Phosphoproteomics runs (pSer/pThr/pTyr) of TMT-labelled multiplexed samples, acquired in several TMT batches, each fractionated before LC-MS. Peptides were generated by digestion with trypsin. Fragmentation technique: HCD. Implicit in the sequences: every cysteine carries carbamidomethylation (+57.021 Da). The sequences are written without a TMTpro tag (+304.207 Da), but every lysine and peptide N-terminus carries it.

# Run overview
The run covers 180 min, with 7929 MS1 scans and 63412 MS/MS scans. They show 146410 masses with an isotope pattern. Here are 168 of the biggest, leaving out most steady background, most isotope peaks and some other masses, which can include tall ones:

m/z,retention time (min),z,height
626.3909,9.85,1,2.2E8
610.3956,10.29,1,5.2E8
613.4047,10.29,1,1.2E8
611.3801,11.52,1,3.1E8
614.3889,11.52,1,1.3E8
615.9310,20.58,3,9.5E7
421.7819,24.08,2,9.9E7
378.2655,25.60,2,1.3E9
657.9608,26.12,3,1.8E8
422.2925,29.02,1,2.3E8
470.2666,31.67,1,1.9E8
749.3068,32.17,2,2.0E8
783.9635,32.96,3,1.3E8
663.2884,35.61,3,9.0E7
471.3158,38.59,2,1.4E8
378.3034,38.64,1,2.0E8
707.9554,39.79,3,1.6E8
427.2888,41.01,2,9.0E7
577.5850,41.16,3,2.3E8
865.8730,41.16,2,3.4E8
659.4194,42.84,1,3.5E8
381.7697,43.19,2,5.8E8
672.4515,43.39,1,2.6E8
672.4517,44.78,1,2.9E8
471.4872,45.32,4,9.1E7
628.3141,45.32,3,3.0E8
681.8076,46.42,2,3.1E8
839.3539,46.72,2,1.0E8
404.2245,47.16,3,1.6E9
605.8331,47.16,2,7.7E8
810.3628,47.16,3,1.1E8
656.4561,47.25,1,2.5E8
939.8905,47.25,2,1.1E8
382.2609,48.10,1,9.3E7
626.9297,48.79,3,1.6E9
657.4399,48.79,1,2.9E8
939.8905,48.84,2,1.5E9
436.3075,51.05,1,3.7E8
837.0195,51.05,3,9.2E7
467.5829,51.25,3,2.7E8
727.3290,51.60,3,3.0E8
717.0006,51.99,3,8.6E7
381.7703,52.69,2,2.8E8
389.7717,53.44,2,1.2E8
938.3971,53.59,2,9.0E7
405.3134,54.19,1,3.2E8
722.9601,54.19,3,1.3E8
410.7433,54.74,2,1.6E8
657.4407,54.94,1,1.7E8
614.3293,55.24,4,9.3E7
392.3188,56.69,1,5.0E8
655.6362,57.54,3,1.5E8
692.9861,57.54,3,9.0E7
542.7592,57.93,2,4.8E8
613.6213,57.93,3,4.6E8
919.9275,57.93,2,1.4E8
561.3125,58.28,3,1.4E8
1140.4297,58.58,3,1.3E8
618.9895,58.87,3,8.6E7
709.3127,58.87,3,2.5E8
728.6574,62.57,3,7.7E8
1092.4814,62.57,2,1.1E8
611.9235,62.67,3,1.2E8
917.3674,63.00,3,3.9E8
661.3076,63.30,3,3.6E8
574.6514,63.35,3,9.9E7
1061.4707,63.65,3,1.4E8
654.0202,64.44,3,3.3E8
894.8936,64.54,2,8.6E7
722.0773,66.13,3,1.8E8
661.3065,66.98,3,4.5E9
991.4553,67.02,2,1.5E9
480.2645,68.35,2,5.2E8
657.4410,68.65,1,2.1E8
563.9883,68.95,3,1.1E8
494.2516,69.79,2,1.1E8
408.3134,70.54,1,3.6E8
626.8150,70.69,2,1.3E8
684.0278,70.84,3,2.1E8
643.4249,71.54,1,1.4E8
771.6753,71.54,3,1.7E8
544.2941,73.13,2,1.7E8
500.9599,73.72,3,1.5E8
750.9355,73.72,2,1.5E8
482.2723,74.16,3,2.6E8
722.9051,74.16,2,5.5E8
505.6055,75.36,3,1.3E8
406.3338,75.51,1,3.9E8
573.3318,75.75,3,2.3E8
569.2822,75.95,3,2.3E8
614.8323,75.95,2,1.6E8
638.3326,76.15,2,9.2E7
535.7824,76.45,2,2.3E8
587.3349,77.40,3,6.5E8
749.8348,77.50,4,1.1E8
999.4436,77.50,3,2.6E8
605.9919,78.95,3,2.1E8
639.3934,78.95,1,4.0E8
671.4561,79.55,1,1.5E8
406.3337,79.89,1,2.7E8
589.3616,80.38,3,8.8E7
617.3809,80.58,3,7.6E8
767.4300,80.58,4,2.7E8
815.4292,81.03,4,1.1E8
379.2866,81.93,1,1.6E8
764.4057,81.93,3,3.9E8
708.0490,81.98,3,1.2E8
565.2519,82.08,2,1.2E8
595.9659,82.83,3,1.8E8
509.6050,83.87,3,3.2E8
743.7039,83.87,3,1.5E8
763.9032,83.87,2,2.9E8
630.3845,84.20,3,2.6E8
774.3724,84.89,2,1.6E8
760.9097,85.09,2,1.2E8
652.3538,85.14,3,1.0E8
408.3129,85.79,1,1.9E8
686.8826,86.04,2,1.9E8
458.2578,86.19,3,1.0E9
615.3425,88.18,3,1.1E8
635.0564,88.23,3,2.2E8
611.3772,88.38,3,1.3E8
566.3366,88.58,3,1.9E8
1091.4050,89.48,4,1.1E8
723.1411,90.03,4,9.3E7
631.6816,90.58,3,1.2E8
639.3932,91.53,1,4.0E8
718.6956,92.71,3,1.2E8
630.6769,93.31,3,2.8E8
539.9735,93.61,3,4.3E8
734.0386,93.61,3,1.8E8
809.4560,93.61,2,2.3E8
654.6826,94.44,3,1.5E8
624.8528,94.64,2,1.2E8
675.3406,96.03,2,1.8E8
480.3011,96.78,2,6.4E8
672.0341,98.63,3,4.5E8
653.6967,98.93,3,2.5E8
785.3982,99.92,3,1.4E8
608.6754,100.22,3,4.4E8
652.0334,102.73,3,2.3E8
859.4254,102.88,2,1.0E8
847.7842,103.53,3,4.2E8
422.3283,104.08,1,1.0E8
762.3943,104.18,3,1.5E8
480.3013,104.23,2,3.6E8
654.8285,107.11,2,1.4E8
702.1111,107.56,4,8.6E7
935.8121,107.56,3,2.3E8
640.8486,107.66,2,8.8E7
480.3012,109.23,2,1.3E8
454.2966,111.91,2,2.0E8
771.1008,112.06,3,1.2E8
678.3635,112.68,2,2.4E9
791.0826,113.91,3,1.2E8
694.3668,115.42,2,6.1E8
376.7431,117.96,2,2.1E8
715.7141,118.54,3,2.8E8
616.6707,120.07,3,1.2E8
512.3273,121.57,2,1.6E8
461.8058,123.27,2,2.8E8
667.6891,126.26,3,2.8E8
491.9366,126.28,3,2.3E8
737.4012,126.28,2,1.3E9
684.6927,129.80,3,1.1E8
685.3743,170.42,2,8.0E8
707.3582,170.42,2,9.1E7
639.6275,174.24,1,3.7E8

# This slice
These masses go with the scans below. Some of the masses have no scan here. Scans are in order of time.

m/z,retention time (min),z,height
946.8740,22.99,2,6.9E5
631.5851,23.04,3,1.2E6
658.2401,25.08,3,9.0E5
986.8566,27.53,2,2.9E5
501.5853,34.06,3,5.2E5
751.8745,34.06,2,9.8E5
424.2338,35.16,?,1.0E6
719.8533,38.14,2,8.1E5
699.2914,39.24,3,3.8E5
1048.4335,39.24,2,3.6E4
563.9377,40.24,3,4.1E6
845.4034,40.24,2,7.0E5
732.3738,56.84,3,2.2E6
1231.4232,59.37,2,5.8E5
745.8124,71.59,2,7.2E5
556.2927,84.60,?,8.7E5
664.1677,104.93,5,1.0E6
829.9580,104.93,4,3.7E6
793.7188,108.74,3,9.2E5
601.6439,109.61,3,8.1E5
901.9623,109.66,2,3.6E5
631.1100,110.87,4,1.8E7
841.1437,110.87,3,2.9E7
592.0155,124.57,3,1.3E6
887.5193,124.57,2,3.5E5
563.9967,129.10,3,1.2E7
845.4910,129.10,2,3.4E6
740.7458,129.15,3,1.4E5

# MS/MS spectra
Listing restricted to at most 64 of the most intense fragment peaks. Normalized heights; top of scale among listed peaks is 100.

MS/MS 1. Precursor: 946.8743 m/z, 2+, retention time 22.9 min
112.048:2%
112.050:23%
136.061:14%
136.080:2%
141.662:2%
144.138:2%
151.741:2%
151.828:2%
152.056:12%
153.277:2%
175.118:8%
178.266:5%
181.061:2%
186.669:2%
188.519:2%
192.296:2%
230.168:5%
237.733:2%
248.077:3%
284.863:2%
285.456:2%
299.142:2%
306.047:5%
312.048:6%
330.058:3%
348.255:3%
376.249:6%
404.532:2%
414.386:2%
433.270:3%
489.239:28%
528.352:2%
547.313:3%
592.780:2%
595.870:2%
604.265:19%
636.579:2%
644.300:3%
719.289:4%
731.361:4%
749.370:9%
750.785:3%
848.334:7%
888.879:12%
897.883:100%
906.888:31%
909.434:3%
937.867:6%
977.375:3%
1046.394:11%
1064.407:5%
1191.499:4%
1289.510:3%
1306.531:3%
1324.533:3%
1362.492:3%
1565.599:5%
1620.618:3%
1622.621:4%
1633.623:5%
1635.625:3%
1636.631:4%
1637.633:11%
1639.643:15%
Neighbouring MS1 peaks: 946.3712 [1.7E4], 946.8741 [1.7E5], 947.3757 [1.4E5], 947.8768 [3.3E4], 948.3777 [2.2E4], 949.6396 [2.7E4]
Putative peptide: AGNSDS[+79.9663]EEDDANER
Reliability: more likely than not, 80%
Other possibilities: AGNS[+79.9663]DSEEDDANER (less likely, 20%)
Too few site-determining ions to place the modification firmly.
Peak annotations (top candidate): 897.883 [prec-H3PO4++], 489.239 [y4], 604.265 [y5], 1046.394 [y9-H3PO4], 749.370 [b5], 175.118 [y1], 848.334 [y7], 937.867 [prec-H2O++], 376.249 [b1], 719.289 [y6], 1191.499 [b9-H3PO4], 731.361 [b5-H2O], 348.255 [a1], 977.375 [y8], 433.270 [b2], 1306.531 [b10-H3PO4], 547.313 [b3], 1362.492 [y12-H3PO4]

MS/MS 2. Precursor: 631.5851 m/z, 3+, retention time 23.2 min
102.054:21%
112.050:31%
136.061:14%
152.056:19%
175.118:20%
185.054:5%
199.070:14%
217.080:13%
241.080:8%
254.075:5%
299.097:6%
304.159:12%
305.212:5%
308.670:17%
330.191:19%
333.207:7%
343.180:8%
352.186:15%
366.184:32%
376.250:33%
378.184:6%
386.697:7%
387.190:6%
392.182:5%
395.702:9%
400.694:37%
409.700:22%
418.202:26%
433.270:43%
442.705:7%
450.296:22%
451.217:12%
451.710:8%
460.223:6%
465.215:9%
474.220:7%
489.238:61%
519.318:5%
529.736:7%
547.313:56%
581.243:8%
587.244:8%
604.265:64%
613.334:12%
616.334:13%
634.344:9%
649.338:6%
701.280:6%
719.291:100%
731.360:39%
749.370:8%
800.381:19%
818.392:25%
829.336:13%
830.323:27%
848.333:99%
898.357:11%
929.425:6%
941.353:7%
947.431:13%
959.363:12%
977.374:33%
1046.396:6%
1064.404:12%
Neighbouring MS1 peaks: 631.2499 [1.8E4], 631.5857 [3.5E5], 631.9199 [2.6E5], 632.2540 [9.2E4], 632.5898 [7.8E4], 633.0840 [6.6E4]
Putative peptide: AGNS[+79.9663]DSEEDDANER
Reliability: highly likely, 90%
Other possibilities: AGNSDS[+79.9663]EEDDANER (less likely, 5%)
Too few site-determining ions to place the modification firmly.
Peak annotations (top candidate): 719.291 [y6], 848.333 [y7], 604.265 [y5], 489.238 [y4], 547.313 [b3], 433.270 [b2], 731.360 [b5-H3PO4], 376.250 [b1], 977.374 [y8], 830.323 [y7-H2O], 418.202 [y3], 818.392 [b6-H3PO4], 102.054 [imm(E)], 175.118 [y1], 199.070 [internal SE-H2O], 947.431 [b7-H3PO4], 616.334 [b4-H3PO4], 829.336 [b5], 217.080 [internal SE], 959.363 [y8-H2O], 304.159 [y2], 1064.404 [y9], 898.357 [b6-H2O], 587.244 [y5-NH3], 1046.396 [y9-H2O], 701.280 [y6-H2O], 519.318 [a3], 305.212 [intact tag]

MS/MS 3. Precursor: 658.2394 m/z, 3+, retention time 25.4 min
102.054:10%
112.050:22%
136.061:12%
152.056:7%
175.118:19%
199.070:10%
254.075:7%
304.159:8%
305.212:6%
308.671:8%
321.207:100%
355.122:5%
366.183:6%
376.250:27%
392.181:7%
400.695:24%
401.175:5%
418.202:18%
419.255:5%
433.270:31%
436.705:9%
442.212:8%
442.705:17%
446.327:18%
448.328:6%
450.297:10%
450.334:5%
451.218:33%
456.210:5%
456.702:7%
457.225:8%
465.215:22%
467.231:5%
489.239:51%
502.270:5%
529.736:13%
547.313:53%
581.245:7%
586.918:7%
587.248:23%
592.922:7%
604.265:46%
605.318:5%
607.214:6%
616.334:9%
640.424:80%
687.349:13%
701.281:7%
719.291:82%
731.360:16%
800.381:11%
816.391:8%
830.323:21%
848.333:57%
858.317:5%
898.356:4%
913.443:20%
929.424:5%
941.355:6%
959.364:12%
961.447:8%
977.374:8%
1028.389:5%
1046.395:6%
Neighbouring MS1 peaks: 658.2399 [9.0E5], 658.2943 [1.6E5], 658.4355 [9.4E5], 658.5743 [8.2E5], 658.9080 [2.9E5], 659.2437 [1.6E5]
Compared with scan 2, the neutral mass is about 79.96 Da heavier. The peaks in common include scan 2's y1, y2, y3, y4, y5, y6, y7 and y8.
Putative peptide: AGNS[+79.9663]DS[+79.9663]EEDDANER
Reliability: almost certain, 99%
Peak annotations: 719.291 [y6], 848.333 [y7], 547.313 [b3], 489.239 [y4], 604.265 [y5], 433.270 [b2], 376.250 [b1], 830.323 [y7-H2O], 175.118 [y1], 418.202 [y3], 731.360 [b5-H3PO4], 959.364 [y8-H2O], 102.054 [imm(E)], 616.334 [b4-H3PO4], 304.159 [y2], 977.374 [y8], 701.281 [y6-H2O], 305.212 [intact tag], 1046.395 [y9-H3PO4], 401.175 [y3-NH3], 898.356 [b6-H3PO4]

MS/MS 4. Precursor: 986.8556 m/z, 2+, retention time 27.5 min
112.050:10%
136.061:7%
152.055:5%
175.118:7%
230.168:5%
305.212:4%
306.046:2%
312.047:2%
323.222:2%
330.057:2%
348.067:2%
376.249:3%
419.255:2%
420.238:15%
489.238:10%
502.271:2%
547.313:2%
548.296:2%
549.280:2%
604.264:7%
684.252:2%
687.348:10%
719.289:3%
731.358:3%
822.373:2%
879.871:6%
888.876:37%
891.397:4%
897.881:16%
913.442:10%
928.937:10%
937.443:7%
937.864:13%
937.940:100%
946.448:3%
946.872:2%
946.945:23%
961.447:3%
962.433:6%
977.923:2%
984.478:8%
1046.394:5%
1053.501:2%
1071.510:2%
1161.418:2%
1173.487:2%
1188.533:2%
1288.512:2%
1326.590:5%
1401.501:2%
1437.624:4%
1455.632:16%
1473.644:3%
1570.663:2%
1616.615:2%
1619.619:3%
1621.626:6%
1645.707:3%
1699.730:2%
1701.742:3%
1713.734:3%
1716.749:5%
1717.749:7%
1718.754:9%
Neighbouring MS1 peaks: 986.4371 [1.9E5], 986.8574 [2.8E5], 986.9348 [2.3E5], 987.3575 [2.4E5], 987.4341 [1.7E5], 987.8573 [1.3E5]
The same neutral mass as scan 3, in a different charge state, but 2 min later. Shared peaks include scan 3's b1, b3, y1, y4, y5 and y6.
Putative peptide: AGNS[+79.9663]DS[+79.9663]EEDDANER
Reliability: highly likely, 90%
Peak annotations: 937.864 [prec-H3PO4++], 489.238 [y4], 175.118 [y1], 604.264 [y5], 1046.394 [y9-H3PO4], 305.212 [intact tag], 376.249 [b1], 731.358 [b5-H3PO4], 719.289 [y6], 1161.418 [y10-H3PO4], 547.313 [b3]

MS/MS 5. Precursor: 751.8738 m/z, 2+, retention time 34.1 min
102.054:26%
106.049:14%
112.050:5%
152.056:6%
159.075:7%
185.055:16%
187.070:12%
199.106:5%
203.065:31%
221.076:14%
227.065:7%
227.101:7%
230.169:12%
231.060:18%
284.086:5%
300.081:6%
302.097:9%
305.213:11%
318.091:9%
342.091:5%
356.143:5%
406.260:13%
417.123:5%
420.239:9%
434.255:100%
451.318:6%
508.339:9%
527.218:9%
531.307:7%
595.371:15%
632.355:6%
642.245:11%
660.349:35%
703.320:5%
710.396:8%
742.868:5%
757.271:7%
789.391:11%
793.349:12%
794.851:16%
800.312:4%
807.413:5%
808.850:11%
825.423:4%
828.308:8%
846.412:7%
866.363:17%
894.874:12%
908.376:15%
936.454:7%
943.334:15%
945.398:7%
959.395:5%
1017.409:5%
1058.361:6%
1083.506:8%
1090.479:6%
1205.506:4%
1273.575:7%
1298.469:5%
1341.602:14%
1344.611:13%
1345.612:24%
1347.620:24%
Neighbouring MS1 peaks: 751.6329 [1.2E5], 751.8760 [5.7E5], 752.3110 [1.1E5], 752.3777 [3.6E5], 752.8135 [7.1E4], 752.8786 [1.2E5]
Putative peptide: DEEDDSGK
Reliability: highly likely, 90%
Peak annotations: 102.054 [imm(E)], 908.376 [b5], 595.371 [y3], 793.349 [b4], 305.213 [intact tag], 508.339 [y2], 420.239 [b1], 710.396 [y4], 1083.506 [y7], 936.454 [y6-H2O], 451.318 [y1], 742.868 [prec-H2O++], 807.413 [y5-H2O], 825.423 [y5]

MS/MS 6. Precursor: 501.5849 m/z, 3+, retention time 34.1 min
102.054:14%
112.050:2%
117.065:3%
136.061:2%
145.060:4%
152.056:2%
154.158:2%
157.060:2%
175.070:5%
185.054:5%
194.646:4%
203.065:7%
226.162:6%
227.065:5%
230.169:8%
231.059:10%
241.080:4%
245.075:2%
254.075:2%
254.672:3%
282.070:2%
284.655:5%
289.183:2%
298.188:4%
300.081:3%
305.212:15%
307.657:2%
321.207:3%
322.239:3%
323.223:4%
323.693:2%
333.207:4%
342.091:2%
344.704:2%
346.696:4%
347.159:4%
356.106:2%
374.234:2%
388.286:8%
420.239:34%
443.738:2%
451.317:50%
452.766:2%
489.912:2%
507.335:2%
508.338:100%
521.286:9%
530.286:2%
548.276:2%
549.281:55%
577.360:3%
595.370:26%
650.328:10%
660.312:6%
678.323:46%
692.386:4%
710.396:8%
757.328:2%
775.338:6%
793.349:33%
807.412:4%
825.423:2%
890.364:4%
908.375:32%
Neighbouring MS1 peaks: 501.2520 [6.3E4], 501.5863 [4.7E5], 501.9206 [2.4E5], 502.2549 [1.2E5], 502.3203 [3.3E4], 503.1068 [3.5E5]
Same neutral mass as scan 5, at another charge and at about the same time. Shared peaks include scan 5's b1, b4, b5, y1, y2, y3, y4 and y5.
Putative peptide: DEEDDSGK
Reliability: almost certain, 99%
Peak annotations: 508.338 [y2], 549.281 [b2], 451.317 [y1], 678.323 [b3], 420.239 [b1], 793.349 [b4], 908.375 [b5], 595.370 [y3], 305.212 [intact tag], 102.054 [imm(E)], 231.059 [internal DD], 650.328 [a3], 521.286 [a2], 710.396 [y4], 203.065 [internal DS], 226.162 [y1++], 775.338 [b4-H2O], 660.312 [b3-H2O], 175.070 [internal DS-CO], 227.065 [internal ED-H2O], 185.054 [internal DS-H2O], 145.060 [internal SG], 298.188 [y3++], 346.696 [y4-H2O++], 692.386 [y4-H2O], 890.364 [b5-H2O], 807.412 [y5-H2O], 254.672 [y2++], 117.065 [internal SG-CO], 577.360 [y3-H2O], 289.183 [y3-H2O++], 825.423 [y5], 245.075 [internal ED]

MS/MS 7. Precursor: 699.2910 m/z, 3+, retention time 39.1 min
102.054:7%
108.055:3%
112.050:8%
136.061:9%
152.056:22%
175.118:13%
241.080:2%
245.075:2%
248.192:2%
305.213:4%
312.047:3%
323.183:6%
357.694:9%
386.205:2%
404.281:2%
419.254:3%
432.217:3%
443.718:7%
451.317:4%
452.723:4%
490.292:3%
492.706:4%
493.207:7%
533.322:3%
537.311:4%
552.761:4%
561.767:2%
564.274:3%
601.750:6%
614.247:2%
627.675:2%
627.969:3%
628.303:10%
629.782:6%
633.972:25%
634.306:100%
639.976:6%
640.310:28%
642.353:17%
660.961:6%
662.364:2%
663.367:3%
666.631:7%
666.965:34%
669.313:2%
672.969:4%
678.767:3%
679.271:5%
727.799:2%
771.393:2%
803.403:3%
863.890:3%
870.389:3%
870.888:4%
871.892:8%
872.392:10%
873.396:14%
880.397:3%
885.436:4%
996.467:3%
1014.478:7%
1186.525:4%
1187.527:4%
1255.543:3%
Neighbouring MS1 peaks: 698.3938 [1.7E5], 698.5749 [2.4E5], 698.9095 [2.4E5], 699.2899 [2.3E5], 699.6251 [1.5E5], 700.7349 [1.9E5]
Putative peptide: S[+79.9663]RDS[+79.9663]GDENEPIQER
Reliability: almost certain, 98%
Peak annotations: 642.353 [y5], 175.118 [y1], 102.054 [imm(E)], 1014.478 [y8], 666.631 [prec-H3PO4+++], 323.183 [b3-H3PO4++], 492.706 [b6-H3PO4++], 1187.527 [y10 isotope], 885.436 [y7], 305.213 [intact tag], 1186.525 [y10], 432.217 [y3], 996.467 [y8-H2O], 1255.543 [y11-H3PO4], 678.767 [b9-H3PO4++], 771.393 [y6], 386.205 [y6++], 614.247 [b8-H3PO4++]

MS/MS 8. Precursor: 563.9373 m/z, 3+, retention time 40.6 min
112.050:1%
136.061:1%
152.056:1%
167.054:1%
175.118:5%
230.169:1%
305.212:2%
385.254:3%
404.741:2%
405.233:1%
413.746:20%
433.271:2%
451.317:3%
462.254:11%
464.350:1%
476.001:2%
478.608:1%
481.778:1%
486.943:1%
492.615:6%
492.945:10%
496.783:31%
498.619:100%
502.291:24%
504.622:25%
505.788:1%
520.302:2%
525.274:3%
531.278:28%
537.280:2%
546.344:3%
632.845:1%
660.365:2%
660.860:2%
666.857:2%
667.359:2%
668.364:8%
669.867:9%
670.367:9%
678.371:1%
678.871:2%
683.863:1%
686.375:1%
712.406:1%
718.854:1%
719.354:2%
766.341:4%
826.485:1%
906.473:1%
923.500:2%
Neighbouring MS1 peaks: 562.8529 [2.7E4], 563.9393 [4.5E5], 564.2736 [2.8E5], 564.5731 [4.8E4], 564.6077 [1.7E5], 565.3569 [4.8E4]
Putative peptide: QS[+79.9663]PS[+79.9663]PSTRPIR
Reliability: almost certain, 98%
Peak annotations: 496.783 [y9-H3PO4++], 531.278 [prec-H3PO4+++], 502.291 [b2-H3PO4], 413.746 [y7++], 175.118 [y1], 766.341 [b4-H3PO4], 385.254 [y3], 433.271 [b1], 305.212 [intact tag], 404.741 [y7-H2O++], 405.233 [y7-NH3++], 712.406 [y6-NH3], 826.485 [y7]

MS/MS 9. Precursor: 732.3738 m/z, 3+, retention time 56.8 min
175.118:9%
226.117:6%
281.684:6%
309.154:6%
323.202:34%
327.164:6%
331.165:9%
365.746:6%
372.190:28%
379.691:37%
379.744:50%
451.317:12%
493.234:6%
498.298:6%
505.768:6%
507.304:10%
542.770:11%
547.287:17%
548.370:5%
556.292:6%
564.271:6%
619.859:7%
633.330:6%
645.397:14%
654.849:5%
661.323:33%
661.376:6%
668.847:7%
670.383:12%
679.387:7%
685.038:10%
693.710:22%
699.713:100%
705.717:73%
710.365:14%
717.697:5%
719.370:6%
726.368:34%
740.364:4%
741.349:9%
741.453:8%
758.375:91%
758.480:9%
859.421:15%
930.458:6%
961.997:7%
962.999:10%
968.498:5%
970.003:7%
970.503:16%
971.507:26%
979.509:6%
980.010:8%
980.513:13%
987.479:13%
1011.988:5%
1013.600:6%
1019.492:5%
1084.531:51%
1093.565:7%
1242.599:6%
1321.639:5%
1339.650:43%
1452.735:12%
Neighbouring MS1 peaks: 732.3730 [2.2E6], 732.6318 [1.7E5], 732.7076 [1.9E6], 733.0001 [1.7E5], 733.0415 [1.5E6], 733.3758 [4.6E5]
Putative peptide: TRT[+79.9663]LPGTPGATPPASGSSR
Reliability: more likely than not, 80%
Other possibilities: T[+79.9663]RTLPGTPGATPPASGSSR (less likely, 20%)
Too few site-determining ions to place the modification firmly.
Peak annotations (top candidate): 699.713 [prec-H3PO4+++], 758.375 [y8], 1084.531 [y12], 379.744 [b4-H3PO4++], 1339.650 [y15], 379.691 [y8++], 323.202 [b3-H3PO4++], 726.368 [prec-H2O+++], 661.323 [y7], 372.190 [b3++], 547.287 [b7-H2O++], 859.421 [y9], 710.365 [b11-H2O++], 645.397 [b3-H3PO4], 987.479 [y11], 1452.735 [y16], 670.383 [b11-H3PO4++], 542.770 [y12++], 507.304 [b7-H3PO4++], 741.349 [y8-NH3], 758.480 [b4-H3PO4], 175.118 [y1], 331.165 [y7++], 1093.565 [b7-H2O], 619.859 [b10-H3PO4++], 668.847 [b10++], 327.164 [internal TPGA], 1013.600 [b7-H3PO4], 226.117 [internal PGA], 505.768 [b6++], 930.458 [y10], 719.370 [b11++], 564.271 [y6], 281.684 [b2++], 633.330 [b9++], 556.292 [b7++], 493.234 [y5], 1242.599 [y14], 1321.639 [y15-H2O], 740.364 [y8-H2O]

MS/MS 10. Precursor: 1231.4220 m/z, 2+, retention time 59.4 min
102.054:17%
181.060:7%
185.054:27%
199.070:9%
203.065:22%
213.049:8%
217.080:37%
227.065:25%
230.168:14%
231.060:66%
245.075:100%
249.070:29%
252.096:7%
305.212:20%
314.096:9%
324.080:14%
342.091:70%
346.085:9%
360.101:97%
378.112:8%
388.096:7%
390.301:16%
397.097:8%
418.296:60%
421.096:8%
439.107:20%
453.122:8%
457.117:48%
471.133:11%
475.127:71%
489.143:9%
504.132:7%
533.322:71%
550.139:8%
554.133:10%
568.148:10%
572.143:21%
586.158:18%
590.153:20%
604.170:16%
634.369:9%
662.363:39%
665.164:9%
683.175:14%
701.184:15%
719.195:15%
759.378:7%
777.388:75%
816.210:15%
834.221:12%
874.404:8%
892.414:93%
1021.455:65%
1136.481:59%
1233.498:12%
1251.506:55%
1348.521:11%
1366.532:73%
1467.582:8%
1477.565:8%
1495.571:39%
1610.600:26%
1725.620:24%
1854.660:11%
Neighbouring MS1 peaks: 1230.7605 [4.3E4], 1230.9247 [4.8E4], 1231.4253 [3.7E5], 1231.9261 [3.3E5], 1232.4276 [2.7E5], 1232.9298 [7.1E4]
Putative peptide: LDEDDEDDDEDDEDDEDD
Reliability: almost certain, 99%
Peak annotations: 245.075 [internal DE], 360.101 [y3-H2O], 892.414 [b5], 777.388 [b4], 1366.532 [b9], 533.322 [b2], 475.127 [y4-H2O], 231.060 [y2-H2O], 1021.455 [b6], 418.296 [b1], 1136.481 [b7], 1251.506 [b8], 662.363 [b3], 1495.571 [b10], 217.080 [internal DE-CO], 249.070 [y2], 1610.600 [b11], 227.065 [internal DE-H2O], 1725.620 [b12], 590.153 [y5-H2O], 305.212 [intact tag], 102.054 [imm(E)], 390.301 [a1], 719.195 [y6-H2O], 834.221 [y7-H2O], 1233.498 [b8-H2O], 1348.521 [b9-H2O], 1854.660 [b13], 634.369 [a3], 489.143 [internal EDDE], 346.085 [internal DDD], 1477.565 [b10-H2O], 1467.582 [a10], 874.404 [b5-H2O], 378.112 [y3], 759.378 [b4-H2O]

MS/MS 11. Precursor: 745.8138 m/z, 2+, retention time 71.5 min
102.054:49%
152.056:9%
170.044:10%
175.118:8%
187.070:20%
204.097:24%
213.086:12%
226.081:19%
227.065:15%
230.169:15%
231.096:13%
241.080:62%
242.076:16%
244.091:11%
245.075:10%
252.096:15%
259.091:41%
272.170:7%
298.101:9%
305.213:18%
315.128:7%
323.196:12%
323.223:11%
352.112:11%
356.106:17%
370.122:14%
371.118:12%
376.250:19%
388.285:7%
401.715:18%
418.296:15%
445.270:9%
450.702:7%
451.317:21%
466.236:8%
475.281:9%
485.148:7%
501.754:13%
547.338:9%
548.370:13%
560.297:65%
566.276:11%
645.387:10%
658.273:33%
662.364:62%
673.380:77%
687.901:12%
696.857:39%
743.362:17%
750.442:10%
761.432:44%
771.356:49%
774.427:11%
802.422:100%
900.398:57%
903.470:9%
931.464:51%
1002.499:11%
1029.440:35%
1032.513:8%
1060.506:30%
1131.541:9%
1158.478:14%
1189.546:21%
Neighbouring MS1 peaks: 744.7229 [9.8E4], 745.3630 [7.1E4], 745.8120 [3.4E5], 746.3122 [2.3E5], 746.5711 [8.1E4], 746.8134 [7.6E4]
Putative peptide: AS[+79.9663]DLEEEENA
Reliability: almost certain, 99%
Peak annotations: 802.422 [b5-H3PO4], 673.380 [b4-H3PO4], 560.297 [b3-H3PO4], 241.080 [internal EE-H2O], 900.398 [b5], 931.464 [b6-H3PO4], 771.356 [b4], 102.054 [imm(E)], 259.091 [internal EE], 1029.440 [b6], 658.273 [b3], 1060.506 [b7-H3PO4], 204.097 [y2], 1189.546 [b8-H3PO4], 187.070 [y2-NH3], 226.081 [internal EN-H2O], 376.250 [b1], 305.213 [intact tag], 743.362 [a4], 1158.478 [b7], 231.096 [internal EE-CO], 244.091 [internal EN], 445.270 [b2-H3PO4], 315.128 [y3-H2O]

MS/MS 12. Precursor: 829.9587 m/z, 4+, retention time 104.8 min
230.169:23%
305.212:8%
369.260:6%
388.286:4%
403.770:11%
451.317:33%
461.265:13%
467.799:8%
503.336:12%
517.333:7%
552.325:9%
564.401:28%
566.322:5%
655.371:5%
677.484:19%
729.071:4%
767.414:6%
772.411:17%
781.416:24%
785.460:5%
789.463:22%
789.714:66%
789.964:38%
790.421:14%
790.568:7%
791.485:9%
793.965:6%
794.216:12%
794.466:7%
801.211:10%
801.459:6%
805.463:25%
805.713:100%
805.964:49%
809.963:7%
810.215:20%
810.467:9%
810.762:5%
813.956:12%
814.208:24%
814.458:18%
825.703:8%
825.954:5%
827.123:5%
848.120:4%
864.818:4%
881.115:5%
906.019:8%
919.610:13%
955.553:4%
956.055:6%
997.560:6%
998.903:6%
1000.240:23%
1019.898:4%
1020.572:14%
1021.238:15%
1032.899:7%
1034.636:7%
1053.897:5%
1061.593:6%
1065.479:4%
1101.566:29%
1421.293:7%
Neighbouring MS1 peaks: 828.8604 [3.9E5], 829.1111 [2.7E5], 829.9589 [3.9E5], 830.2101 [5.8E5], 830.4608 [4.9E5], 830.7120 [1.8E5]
Putative peptide: KS[+79.9663]QVM[+15.9949]EVGGDKDDEIILK
Reliability: almost certain, 99%
Peak annotations: 451.317 [y1], 564.401 [y2], 805.463 [prec-H3PO4++++], 814.208 [prec-CH4SO++++ isotope], 677.484 [y3], 814.458 [prec-CH4SO++++ 2nd isotope], 919.610 [y5], 813.956 [prec-CH4SO++++], 403.770 [b2-H3PO4++], 791.485 [y8++], 305.212 [intact tag], 906.019 [y11++], 467.799 [b3-H3PO4++], 825.703 [prec-NH3++++], 1034.636 [y6], 790.568 [y4], 517.333 [b4-H3PO4++], 369.260 [b1++], 956.055 [y12++ isotope], 566.322 [b4++], 655.371 [b6-H3PO4++], 825.954 [prec-NH3++++ isotope], 955.553 [y12++]

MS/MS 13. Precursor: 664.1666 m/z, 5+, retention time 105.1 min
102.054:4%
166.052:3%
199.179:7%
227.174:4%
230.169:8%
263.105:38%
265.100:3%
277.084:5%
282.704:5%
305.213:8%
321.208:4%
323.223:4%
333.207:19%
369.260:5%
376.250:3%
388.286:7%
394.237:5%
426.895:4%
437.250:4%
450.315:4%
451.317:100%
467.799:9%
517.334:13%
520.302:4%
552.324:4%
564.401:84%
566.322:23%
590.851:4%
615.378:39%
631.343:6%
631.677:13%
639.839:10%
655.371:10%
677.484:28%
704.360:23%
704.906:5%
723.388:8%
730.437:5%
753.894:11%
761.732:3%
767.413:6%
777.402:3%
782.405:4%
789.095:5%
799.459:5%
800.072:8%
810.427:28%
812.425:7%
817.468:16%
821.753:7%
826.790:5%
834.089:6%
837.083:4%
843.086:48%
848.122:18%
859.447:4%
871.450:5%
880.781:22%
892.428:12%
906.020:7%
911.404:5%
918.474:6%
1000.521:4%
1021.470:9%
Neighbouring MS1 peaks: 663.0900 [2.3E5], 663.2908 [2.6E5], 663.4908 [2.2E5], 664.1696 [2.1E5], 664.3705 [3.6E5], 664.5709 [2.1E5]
Same neutral mass as scan 12, at another charge and at about the same time. The peaks in common include scan 12's b1++, b4++, y1, y2, y3 and y11++.
Putative peptide: KS[+79.9663]QVM[+15.9949]EVGGDKDDEIILK
Reliability: highly likely, 95%
Peak annotations: 451.317 [y1], 564.401 [y2], 843.086 [b14+++], 677.484 [y3], 704.360 [b6++], 566.322 [b4++], 880.781 [b15+++], 517.334 [b4-H3PO4++], 753.894 [b7++], 639.839 [b5++], 655.371 [b6-H3PO4++], 467.799 [b3-H3PO4++], 800.072 [b13+++], 723.388 [b11+++], 305.213 [intact tag], 906.020 [y11++], 199.179 [internal II-CO], 918.474 [b16+++], 282.704 [y2++], 277.084 [internal M[+15.9949]E], 704.906 [b7-H3PO4++], 369.260 [b1++], 782.405 [b8++], 227.174 [internal II], 590.851 [b5-H3PO4++], 102.054 [imm(E)], 761.732 [b12+++]

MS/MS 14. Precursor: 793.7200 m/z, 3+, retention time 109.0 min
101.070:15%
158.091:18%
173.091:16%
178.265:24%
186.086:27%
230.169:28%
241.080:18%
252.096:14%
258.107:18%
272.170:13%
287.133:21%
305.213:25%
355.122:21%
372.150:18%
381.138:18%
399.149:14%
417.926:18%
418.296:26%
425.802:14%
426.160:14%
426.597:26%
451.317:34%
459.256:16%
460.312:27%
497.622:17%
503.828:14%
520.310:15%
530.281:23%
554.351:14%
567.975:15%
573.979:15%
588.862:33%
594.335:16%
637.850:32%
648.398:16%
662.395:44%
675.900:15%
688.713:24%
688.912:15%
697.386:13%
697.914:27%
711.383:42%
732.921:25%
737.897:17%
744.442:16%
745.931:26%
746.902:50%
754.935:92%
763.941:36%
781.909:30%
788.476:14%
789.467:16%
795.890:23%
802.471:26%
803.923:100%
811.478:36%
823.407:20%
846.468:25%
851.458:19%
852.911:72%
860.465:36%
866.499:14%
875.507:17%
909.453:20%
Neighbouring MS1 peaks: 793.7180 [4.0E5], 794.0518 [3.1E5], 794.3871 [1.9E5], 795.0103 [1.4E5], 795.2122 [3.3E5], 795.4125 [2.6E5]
Putative peptide: LKS[+79.9663]STS[+79.9663]FANIQENAT
Reliability: about even, 55%
Other possibilities: LKS[+79.9663]ST[+79.9663]SFANIQENAT (less likely, 20%); LKSS[+79.9663]TS[+79.9663]FANIQENAT (less likely, 15%)
Too few site-determining ions to place the modification firmly.
Peak annotations (top candidate): 803.923 [b9-H3PO4++], 852.911 [b9++], 746.902 [b8-H3PO4++], 711.383 [b7-H3PO4++], 860.465 [b10-H3PO4++], 637.850 [b6-H3PO4++], 460.312 [b3-H3PO4++], 418.296 [b1], 305.213 [intact tag], 795.890 [b8++], 287.133 [y3-H2O], 909.453 [b10++], 372.150 [internal QEN], 173.091 [y2-H2O], 594.335 [b5-H2O++], 101.070 [imm(Q)], 503.828 [b4-H3PO4++], 425.802 [b2++], 554.351 [b5-H3PO4++]

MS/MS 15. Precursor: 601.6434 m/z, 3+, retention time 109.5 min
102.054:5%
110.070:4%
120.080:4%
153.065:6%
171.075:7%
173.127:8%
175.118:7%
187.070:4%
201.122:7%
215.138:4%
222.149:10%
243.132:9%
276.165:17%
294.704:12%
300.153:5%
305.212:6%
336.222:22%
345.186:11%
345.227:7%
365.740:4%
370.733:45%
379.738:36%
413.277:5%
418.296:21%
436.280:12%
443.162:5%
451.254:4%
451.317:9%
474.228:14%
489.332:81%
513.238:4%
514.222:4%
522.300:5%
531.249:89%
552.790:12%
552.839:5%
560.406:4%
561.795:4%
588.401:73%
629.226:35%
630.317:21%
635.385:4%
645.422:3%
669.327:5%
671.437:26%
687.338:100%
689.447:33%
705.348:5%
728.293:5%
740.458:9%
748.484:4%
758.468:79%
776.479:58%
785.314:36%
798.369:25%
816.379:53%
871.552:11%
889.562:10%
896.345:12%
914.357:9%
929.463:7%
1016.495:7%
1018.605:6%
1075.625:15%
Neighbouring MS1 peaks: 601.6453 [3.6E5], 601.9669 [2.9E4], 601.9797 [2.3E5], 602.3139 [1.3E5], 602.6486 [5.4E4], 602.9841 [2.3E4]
Putative peptide: LAVTSLEGVGES[+79.9663]TR
Reliability: almost certain, 98%
Peak annotations: 687.338 [y7-H3PO4], 531.249 [y5-H3PO4], 489.332 [b2], 758.468 [b5-H2O], 588.401 [b3], 776.479 [b5], 816.379 [y8-H3PO4], 785.314 [y7], 629.226 [y5], 689.447 [b4], 671.437 [b4-H2O], 630.317 [y6-H3PO4], 418.296 [b1], 276.165 [y2], 1075.625 [b8], 474.228 [y4-H3PO4], 896.345 [y8-H2O], 871.552 [b6-H2O], 345.186 [y3-H3PO4], 889.562 [b6], 914.357 [y8], 243.132 [internal LE], 173.127 [internal VT-CO], 175.118 [y1], 1016.495 [y10-H3PO4], 929.463 [y9-H3PO4], 201.122 [internal VT], 305.212 [intact tag], 1018.605 [b7], 728.293 [y6], 102.054 [imm(E)], 443.162 [y3], 300.153 [internal LEG], 187.070 [internal EG], 560.406 [a3], 215.138 [internal LE-CO], 748.484 [a5], 514.222 [y9++]

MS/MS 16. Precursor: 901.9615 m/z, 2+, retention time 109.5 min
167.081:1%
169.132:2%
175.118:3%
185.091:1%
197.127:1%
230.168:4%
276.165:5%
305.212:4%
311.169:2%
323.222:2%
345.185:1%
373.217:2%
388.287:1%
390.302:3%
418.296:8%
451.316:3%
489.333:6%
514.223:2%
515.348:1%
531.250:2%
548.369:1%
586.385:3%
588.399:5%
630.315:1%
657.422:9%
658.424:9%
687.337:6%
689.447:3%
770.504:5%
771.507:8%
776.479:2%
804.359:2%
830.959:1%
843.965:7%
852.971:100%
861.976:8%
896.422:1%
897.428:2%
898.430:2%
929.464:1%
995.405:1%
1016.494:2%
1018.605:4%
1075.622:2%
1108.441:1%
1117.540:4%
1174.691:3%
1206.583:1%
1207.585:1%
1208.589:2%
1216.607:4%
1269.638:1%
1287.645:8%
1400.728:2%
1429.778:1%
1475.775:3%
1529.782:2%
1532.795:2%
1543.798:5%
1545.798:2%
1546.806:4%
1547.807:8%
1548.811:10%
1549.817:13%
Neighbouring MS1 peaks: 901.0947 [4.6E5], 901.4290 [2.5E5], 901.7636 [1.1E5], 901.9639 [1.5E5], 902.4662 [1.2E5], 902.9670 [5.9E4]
Same neutral mass as scan 15, in a different charge state and at about the same time. The peaks in common include that scan's b3, b4, b5, b7, b8, y1, y2 and y9++.
Putative peptide: LAVTSLEGVGES[+79.9663]TR
Reliability: almost certain, 98%
Peak annotations: 852.971 [prec-H3PO4++], 1287.645 [y13-H3PO4], 418.296 [b1], 687.337 [y7-H3PO4], 489.333 [b2], 276.165 [y2], 588.399 [b3], 1018.605 [b7], 305.212 [intact tag], 1117.540 [y11-H3PO4], 1216.607 [y12-H3PO4], 390.302 [a1], 175.118 [y1], 1174.691 [b9], 689.447 [b4], 531.250 [y5-H3PO4], 776.479 [b5], 1016.494 [y10-H3PO4], 1075.622 [b8], 514.223 [y9++], 345.185 [y3-H3PO4], 630.315 [y6-H3PO4], 1429.778 [b12-H3PO4], 929.464 [y9-H3PO4]

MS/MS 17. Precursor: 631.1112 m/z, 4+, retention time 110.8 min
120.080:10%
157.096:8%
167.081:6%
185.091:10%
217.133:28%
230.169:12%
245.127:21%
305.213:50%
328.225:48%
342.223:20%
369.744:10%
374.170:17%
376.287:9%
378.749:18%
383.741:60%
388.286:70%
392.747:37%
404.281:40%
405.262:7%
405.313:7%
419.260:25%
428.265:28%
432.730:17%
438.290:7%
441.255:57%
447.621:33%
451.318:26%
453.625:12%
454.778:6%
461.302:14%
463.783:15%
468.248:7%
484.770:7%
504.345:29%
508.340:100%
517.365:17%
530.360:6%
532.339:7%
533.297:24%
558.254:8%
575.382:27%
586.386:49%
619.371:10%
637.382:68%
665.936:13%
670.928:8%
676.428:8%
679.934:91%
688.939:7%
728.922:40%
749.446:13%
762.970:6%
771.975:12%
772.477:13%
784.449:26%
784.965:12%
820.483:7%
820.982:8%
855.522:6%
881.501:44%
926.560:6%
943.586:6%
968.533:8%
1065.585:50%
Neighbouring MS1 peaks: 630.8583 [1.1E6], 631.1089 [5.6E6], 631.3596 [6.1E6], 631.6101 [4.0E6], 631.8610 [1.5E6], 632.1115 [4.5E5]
Putative peptide: VLS[+79.9663]PTAAKPSPFEGK
Reliability: almost certain, 99%
Peak annotations: 508.340 [y2], 679.934 [b8-H3PO4++], 637.382 [y3], 441.255 [y5++], 305.213 [intact tag], 1065.585 [y7], 586.386 [b3-H3PO4], 881.501 [y5], 728.922 [b8++], 404.281 [b1], 504.345 [internal AK], 217.133 [internal PF-CO], 575.382 [internal AAK], 784.449 [y4], 451.318 [y1], 533.297 [y7++], 245.127 [internal PF], 517.365 [b2], 374.170 [internal PFE], 749.446 [y8++], 772.477 [b10-H3PO4++ isotope], 771.975 [b10-H3PO4++], 784.965 [y9++], 185.091 [internal PS], 619.371 [y3-H2O], 120.080 [imm(F)], 376.287 [a1], 820.982 [y10++ isotope], 968.533 [y6], 676.428 [internal TAAK], 558.254 [internal PSPFE], 157.096 [internal PS-CO], 820.483 [y10++], 484.770 [y6++], 167.081 [internal PS-H2O], 855.522 [b6-H3PO4], 530.360 [internal KP], 926.560 [b7-H3PO4]

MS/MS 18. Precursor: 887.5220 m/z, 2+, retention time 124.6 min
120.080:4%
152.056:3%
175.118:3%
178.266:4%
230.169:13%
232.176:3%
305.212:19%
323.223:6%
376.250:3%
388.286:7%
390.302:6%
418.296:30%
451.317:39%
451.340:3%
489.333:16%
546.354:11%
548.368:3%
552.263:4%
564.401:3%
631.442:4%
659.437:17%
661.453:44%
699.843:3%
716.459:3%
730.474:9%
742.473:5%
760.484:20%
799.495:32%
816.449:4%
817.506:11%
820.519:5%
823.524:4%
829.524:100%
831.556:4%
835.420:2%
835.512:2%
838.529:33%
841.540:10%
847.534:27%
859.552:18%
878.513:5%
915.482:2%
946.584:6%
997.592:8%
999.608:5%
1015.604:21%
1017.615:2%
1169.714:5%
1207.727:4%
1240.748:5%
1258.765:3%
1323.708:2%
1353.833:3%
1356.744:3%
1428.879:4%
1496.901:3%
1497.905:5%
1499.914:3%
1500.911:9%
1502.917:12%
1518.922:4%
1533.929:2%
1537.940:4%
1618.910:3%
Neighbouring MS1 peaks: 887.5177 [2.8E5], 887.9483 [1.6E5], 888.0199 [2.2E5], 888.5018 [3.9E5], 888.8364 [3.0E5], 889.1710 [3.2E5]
Putative peptide: LAGLTVSS[+79.9663]PLK
Reliability: almost certain, 99%
Peak annotations: 661.453 [y3], 451.317 [y1], 838.529 [prec-H3PO4++], 418.296 [b1], 1015.604 [b8-H3PO4], 760.484 [b5], 305.212 [intact tag], 859.552 [b6], 659.437 [b4], 489.333 [b2], 546.354 [b3], 817.506 [y5-H3PO4], 841.540 [b6-H2O], 730.474 [y4-H3PO4], 946.584 [b7], 390.302 [a1], 878.513 [prec-H2O++], 742.473 [b5-H2O], 631.442 [a4], 831.556 [a6], 564.401 [y2], 1258.765 [y10-H3PO4], 1356.744 [y10], 1323.708 [b10], 1017.615 [y7-H3PO4], 915.482 [y5]

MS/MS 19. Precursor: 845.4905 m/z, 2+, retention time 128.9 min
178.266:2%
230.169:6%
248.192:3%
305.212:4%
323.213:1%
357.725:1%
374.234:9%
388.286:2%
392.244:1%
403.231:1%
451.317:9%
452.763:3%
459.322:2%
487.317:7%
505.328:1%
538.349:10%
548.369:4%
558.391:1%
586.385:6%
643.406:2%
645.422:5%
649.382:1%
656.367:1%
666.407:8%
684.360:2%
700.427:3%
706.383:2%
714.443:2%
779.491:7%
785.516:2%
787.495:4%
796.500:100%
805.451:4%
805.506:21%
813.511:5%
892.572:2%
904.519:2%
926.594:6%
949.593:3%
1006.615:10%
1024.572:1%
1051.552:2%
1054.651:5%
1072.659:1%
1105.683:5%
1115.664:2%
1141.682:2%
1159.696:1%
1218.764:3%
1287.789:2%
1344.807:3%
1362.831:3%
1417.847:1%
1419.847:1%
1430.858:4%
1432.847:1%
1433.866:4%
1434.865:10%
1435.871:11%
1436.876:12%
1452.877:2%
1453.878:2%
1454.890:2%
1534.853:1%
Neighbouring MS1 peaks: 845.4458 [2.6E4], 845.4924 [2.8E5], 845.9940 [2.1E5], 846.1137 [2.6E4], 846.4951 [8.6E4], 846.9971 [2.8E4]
Putative peptide: S[+79.9663]IVGGLLQSK
Reliability: highly likely, 95%
Peak annotations: 796.500 [prec-H3PO4++], 538.349 [y2], 1006.615 [y7], 451.317 [y1], 666.407 [y3], 487.317 [b2-H3PO4], 779.491 [y4], 586.385 [b3-H3PO4], 926.594 [b7-H3PO4], 1105.683 [y8], 813.511 [b6-H3PO4], 1054.651 [b8-H3PO4], 305.212 [intact tag], 949.593 [y6], 700.427 [b5-H3PO4], 1218.764 [y9], 643.406 [b4-H3PO4], 1141.682 [b9-H3PO4], 892.572 [y5], 684.360 [b3], 1024.572 [b7], 649.382 [y3-NH3], 656.367 [a3]

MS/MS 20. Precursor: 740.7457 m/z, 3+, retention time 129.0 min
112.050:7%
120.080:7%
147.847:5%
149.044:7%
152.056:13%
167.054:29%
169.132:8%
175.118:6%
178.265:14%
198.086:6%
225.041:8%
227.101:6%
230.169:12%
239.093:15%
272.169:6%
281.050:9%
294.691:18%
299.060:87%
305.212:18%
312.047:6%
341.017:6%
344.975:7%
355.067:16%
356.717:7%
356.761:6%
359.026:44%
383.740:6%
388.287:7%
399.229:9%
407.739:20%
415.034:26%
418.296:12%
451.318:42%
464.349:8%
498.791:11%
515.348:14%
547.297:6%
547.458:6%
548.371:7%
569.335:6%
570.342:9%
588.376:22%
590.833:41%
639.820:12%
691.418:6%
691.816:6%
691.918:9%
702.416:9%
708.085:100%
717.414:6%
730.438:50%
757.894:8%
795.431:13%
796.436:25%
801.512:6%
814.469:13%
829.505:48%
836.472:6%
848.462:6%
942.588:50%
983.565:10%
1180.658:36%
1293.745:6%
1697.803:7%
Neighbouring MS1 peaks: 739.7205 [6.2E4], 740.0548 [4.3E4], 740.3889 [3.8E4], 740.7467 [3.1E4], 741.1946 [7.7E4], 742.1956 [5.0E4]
Putative peptide: PLSQVLPSLS[+79.9663]PEHK
Reliability: highly likely, 90%
Other possibilities: PLSQVLPS[+79.9663]LSPEHK (less likely, 5%)
Too few site-determining ions to place the modification firmly.
Peak annotations (top candidate): 708.085 [prec-H3PO4+++], 730.438 [b4], 942.588 [b6], 829.505 [b5], 451.318 [y1], 590.833 [y8-H3PO4++], 1180.658 [y8-H3PO4], 588.376 [y2], 407.739 [y4++], 305.212 [intact tag], 294.691 [y2++], 515.348 [b2], 814.469 [y4], 639.820 [y8++], 498.791 [y6-H3PO4++], 399.229 [y4-NH3++], 717.414 [y3], 1293.745 [y9-H3PO4], 801.512 [a5], 227.101 [internal PE], 836.472 [b13-H3PO4++]

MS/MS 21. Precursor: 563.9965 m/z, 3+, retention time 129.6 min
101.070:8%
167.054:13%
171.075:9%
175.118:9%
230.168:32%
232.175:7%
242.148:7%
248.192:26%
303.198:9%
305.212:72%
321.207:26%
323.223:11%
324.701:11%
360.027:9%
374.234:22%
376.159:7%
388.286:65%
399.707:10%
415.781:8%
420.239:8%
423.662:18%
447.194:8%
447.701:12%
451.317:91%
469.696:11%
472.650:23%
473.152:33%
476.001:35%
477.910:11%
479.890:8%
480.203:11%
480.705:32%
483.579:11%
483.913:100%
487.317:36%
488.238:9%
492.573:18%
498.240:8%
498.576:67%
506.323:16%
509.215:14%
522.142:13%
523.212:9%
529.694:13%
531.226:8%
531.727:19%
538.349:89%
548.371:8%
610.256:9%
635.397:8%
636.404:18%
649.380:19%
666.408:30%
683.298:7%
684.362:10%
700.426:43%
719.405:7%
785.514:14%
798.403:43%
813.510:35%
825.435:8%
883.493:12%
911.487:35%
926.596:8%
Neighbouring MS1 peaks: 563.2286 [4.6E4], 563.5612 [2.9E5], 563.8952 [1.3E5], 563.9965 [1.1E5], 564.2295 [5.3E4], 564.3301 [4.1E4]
The same neutral mass as scan 19, in a different charge state. Shared peaks include scan 19's b3, y1, y2 and y3.
Putative peptide: S[+79.9663]IVGGLLQSK
Reliability: highly likely, 95%
Peak annotations: 451.317 [y1], 538.349 [y2], 305.212 [intact tag], 700.426 [b5-H3PO4], 798.403 [b5], 487.317 [b2-H3PO4], 911.487 [b6], 813.510 [b6-H3PO4], 666.408 [y3], 649.380 [y3-NH3], 883.493 [a6], 324.701 [y3-H2O++], 684.362 [b3], 101.070 [imm(Q)], 926.596 [b7-H3PO4]

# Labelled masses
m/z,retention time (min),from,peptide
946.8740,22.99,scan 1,AGNSDS[+79.9663]EEDDANER (site uncertain)
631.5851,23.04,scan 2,AGNS[+79.9663]DSEEDDANER (site uncertain)
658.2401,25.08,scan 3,AGNS[+79.9663]DS[+79.9663]EEDDANER
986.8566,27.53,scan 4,AGNS[+79.9663]DS[+79.9663]EEDDANER
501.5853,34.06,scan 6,DEEDDSGK
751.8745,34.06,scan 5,DEEDDSGK
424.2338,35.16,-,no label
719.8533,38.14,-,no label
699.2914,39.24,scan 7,S[+79.9663]RDS[+79.9663]GDENEPIQER
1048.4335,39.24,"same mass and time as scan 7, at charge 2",S[+79.9663]RDS[+79.9663]GDENEPIQER
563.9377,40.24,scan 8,QS[+79.9663]PS[+79.9663]PSTRPIR
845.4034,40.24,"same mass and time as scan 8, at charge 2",QS[+79.9663]PS[+79.9663]PSTRPIR
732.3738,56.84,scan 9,TRT[+79.9663]LPGTPGATPPASGSSR (site uncertain)
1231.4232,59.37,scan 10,LDEDDEDDDEDDEDDEDD
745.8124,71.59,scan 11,AS[+79.9663]DLEEEENA
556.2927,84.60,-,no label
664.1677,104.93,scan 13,KS[+79.9663]QVM[+15.9949]EVGGDKDDEIILK
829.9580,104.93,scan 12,KS[+79.9663]QVM[+15.9949]EVGGDKDDEIILK
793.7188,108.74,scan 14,LKS[+79.9663]STS[+79.9663]FANIQENAT (site uncertain)
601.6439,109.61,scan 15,LAVTSLEGVGES[+79.9663]TR
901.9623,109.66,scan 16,LAVTSLEGVGES[+79.9663]TR
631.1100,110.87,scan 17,VLS[+79.9663]PTAAKPSPFEGK
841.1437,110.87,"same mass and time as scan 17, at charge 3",VLS[+79.9663]PTAAKPSPFEGK
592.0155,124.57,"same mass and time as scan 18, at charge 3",LAGLTVSS[+79.9663]PLK
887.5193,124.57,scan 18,LAGLTVSS[+79.9663]PLK
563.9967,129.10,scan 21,S[+79.9663]IVGGLLQSK
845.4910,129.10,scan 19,S[+79.9663]IVGGLLQSK
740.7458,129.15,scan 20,PLSQVLPSLS[+79.9663]PEHK (site uncertain)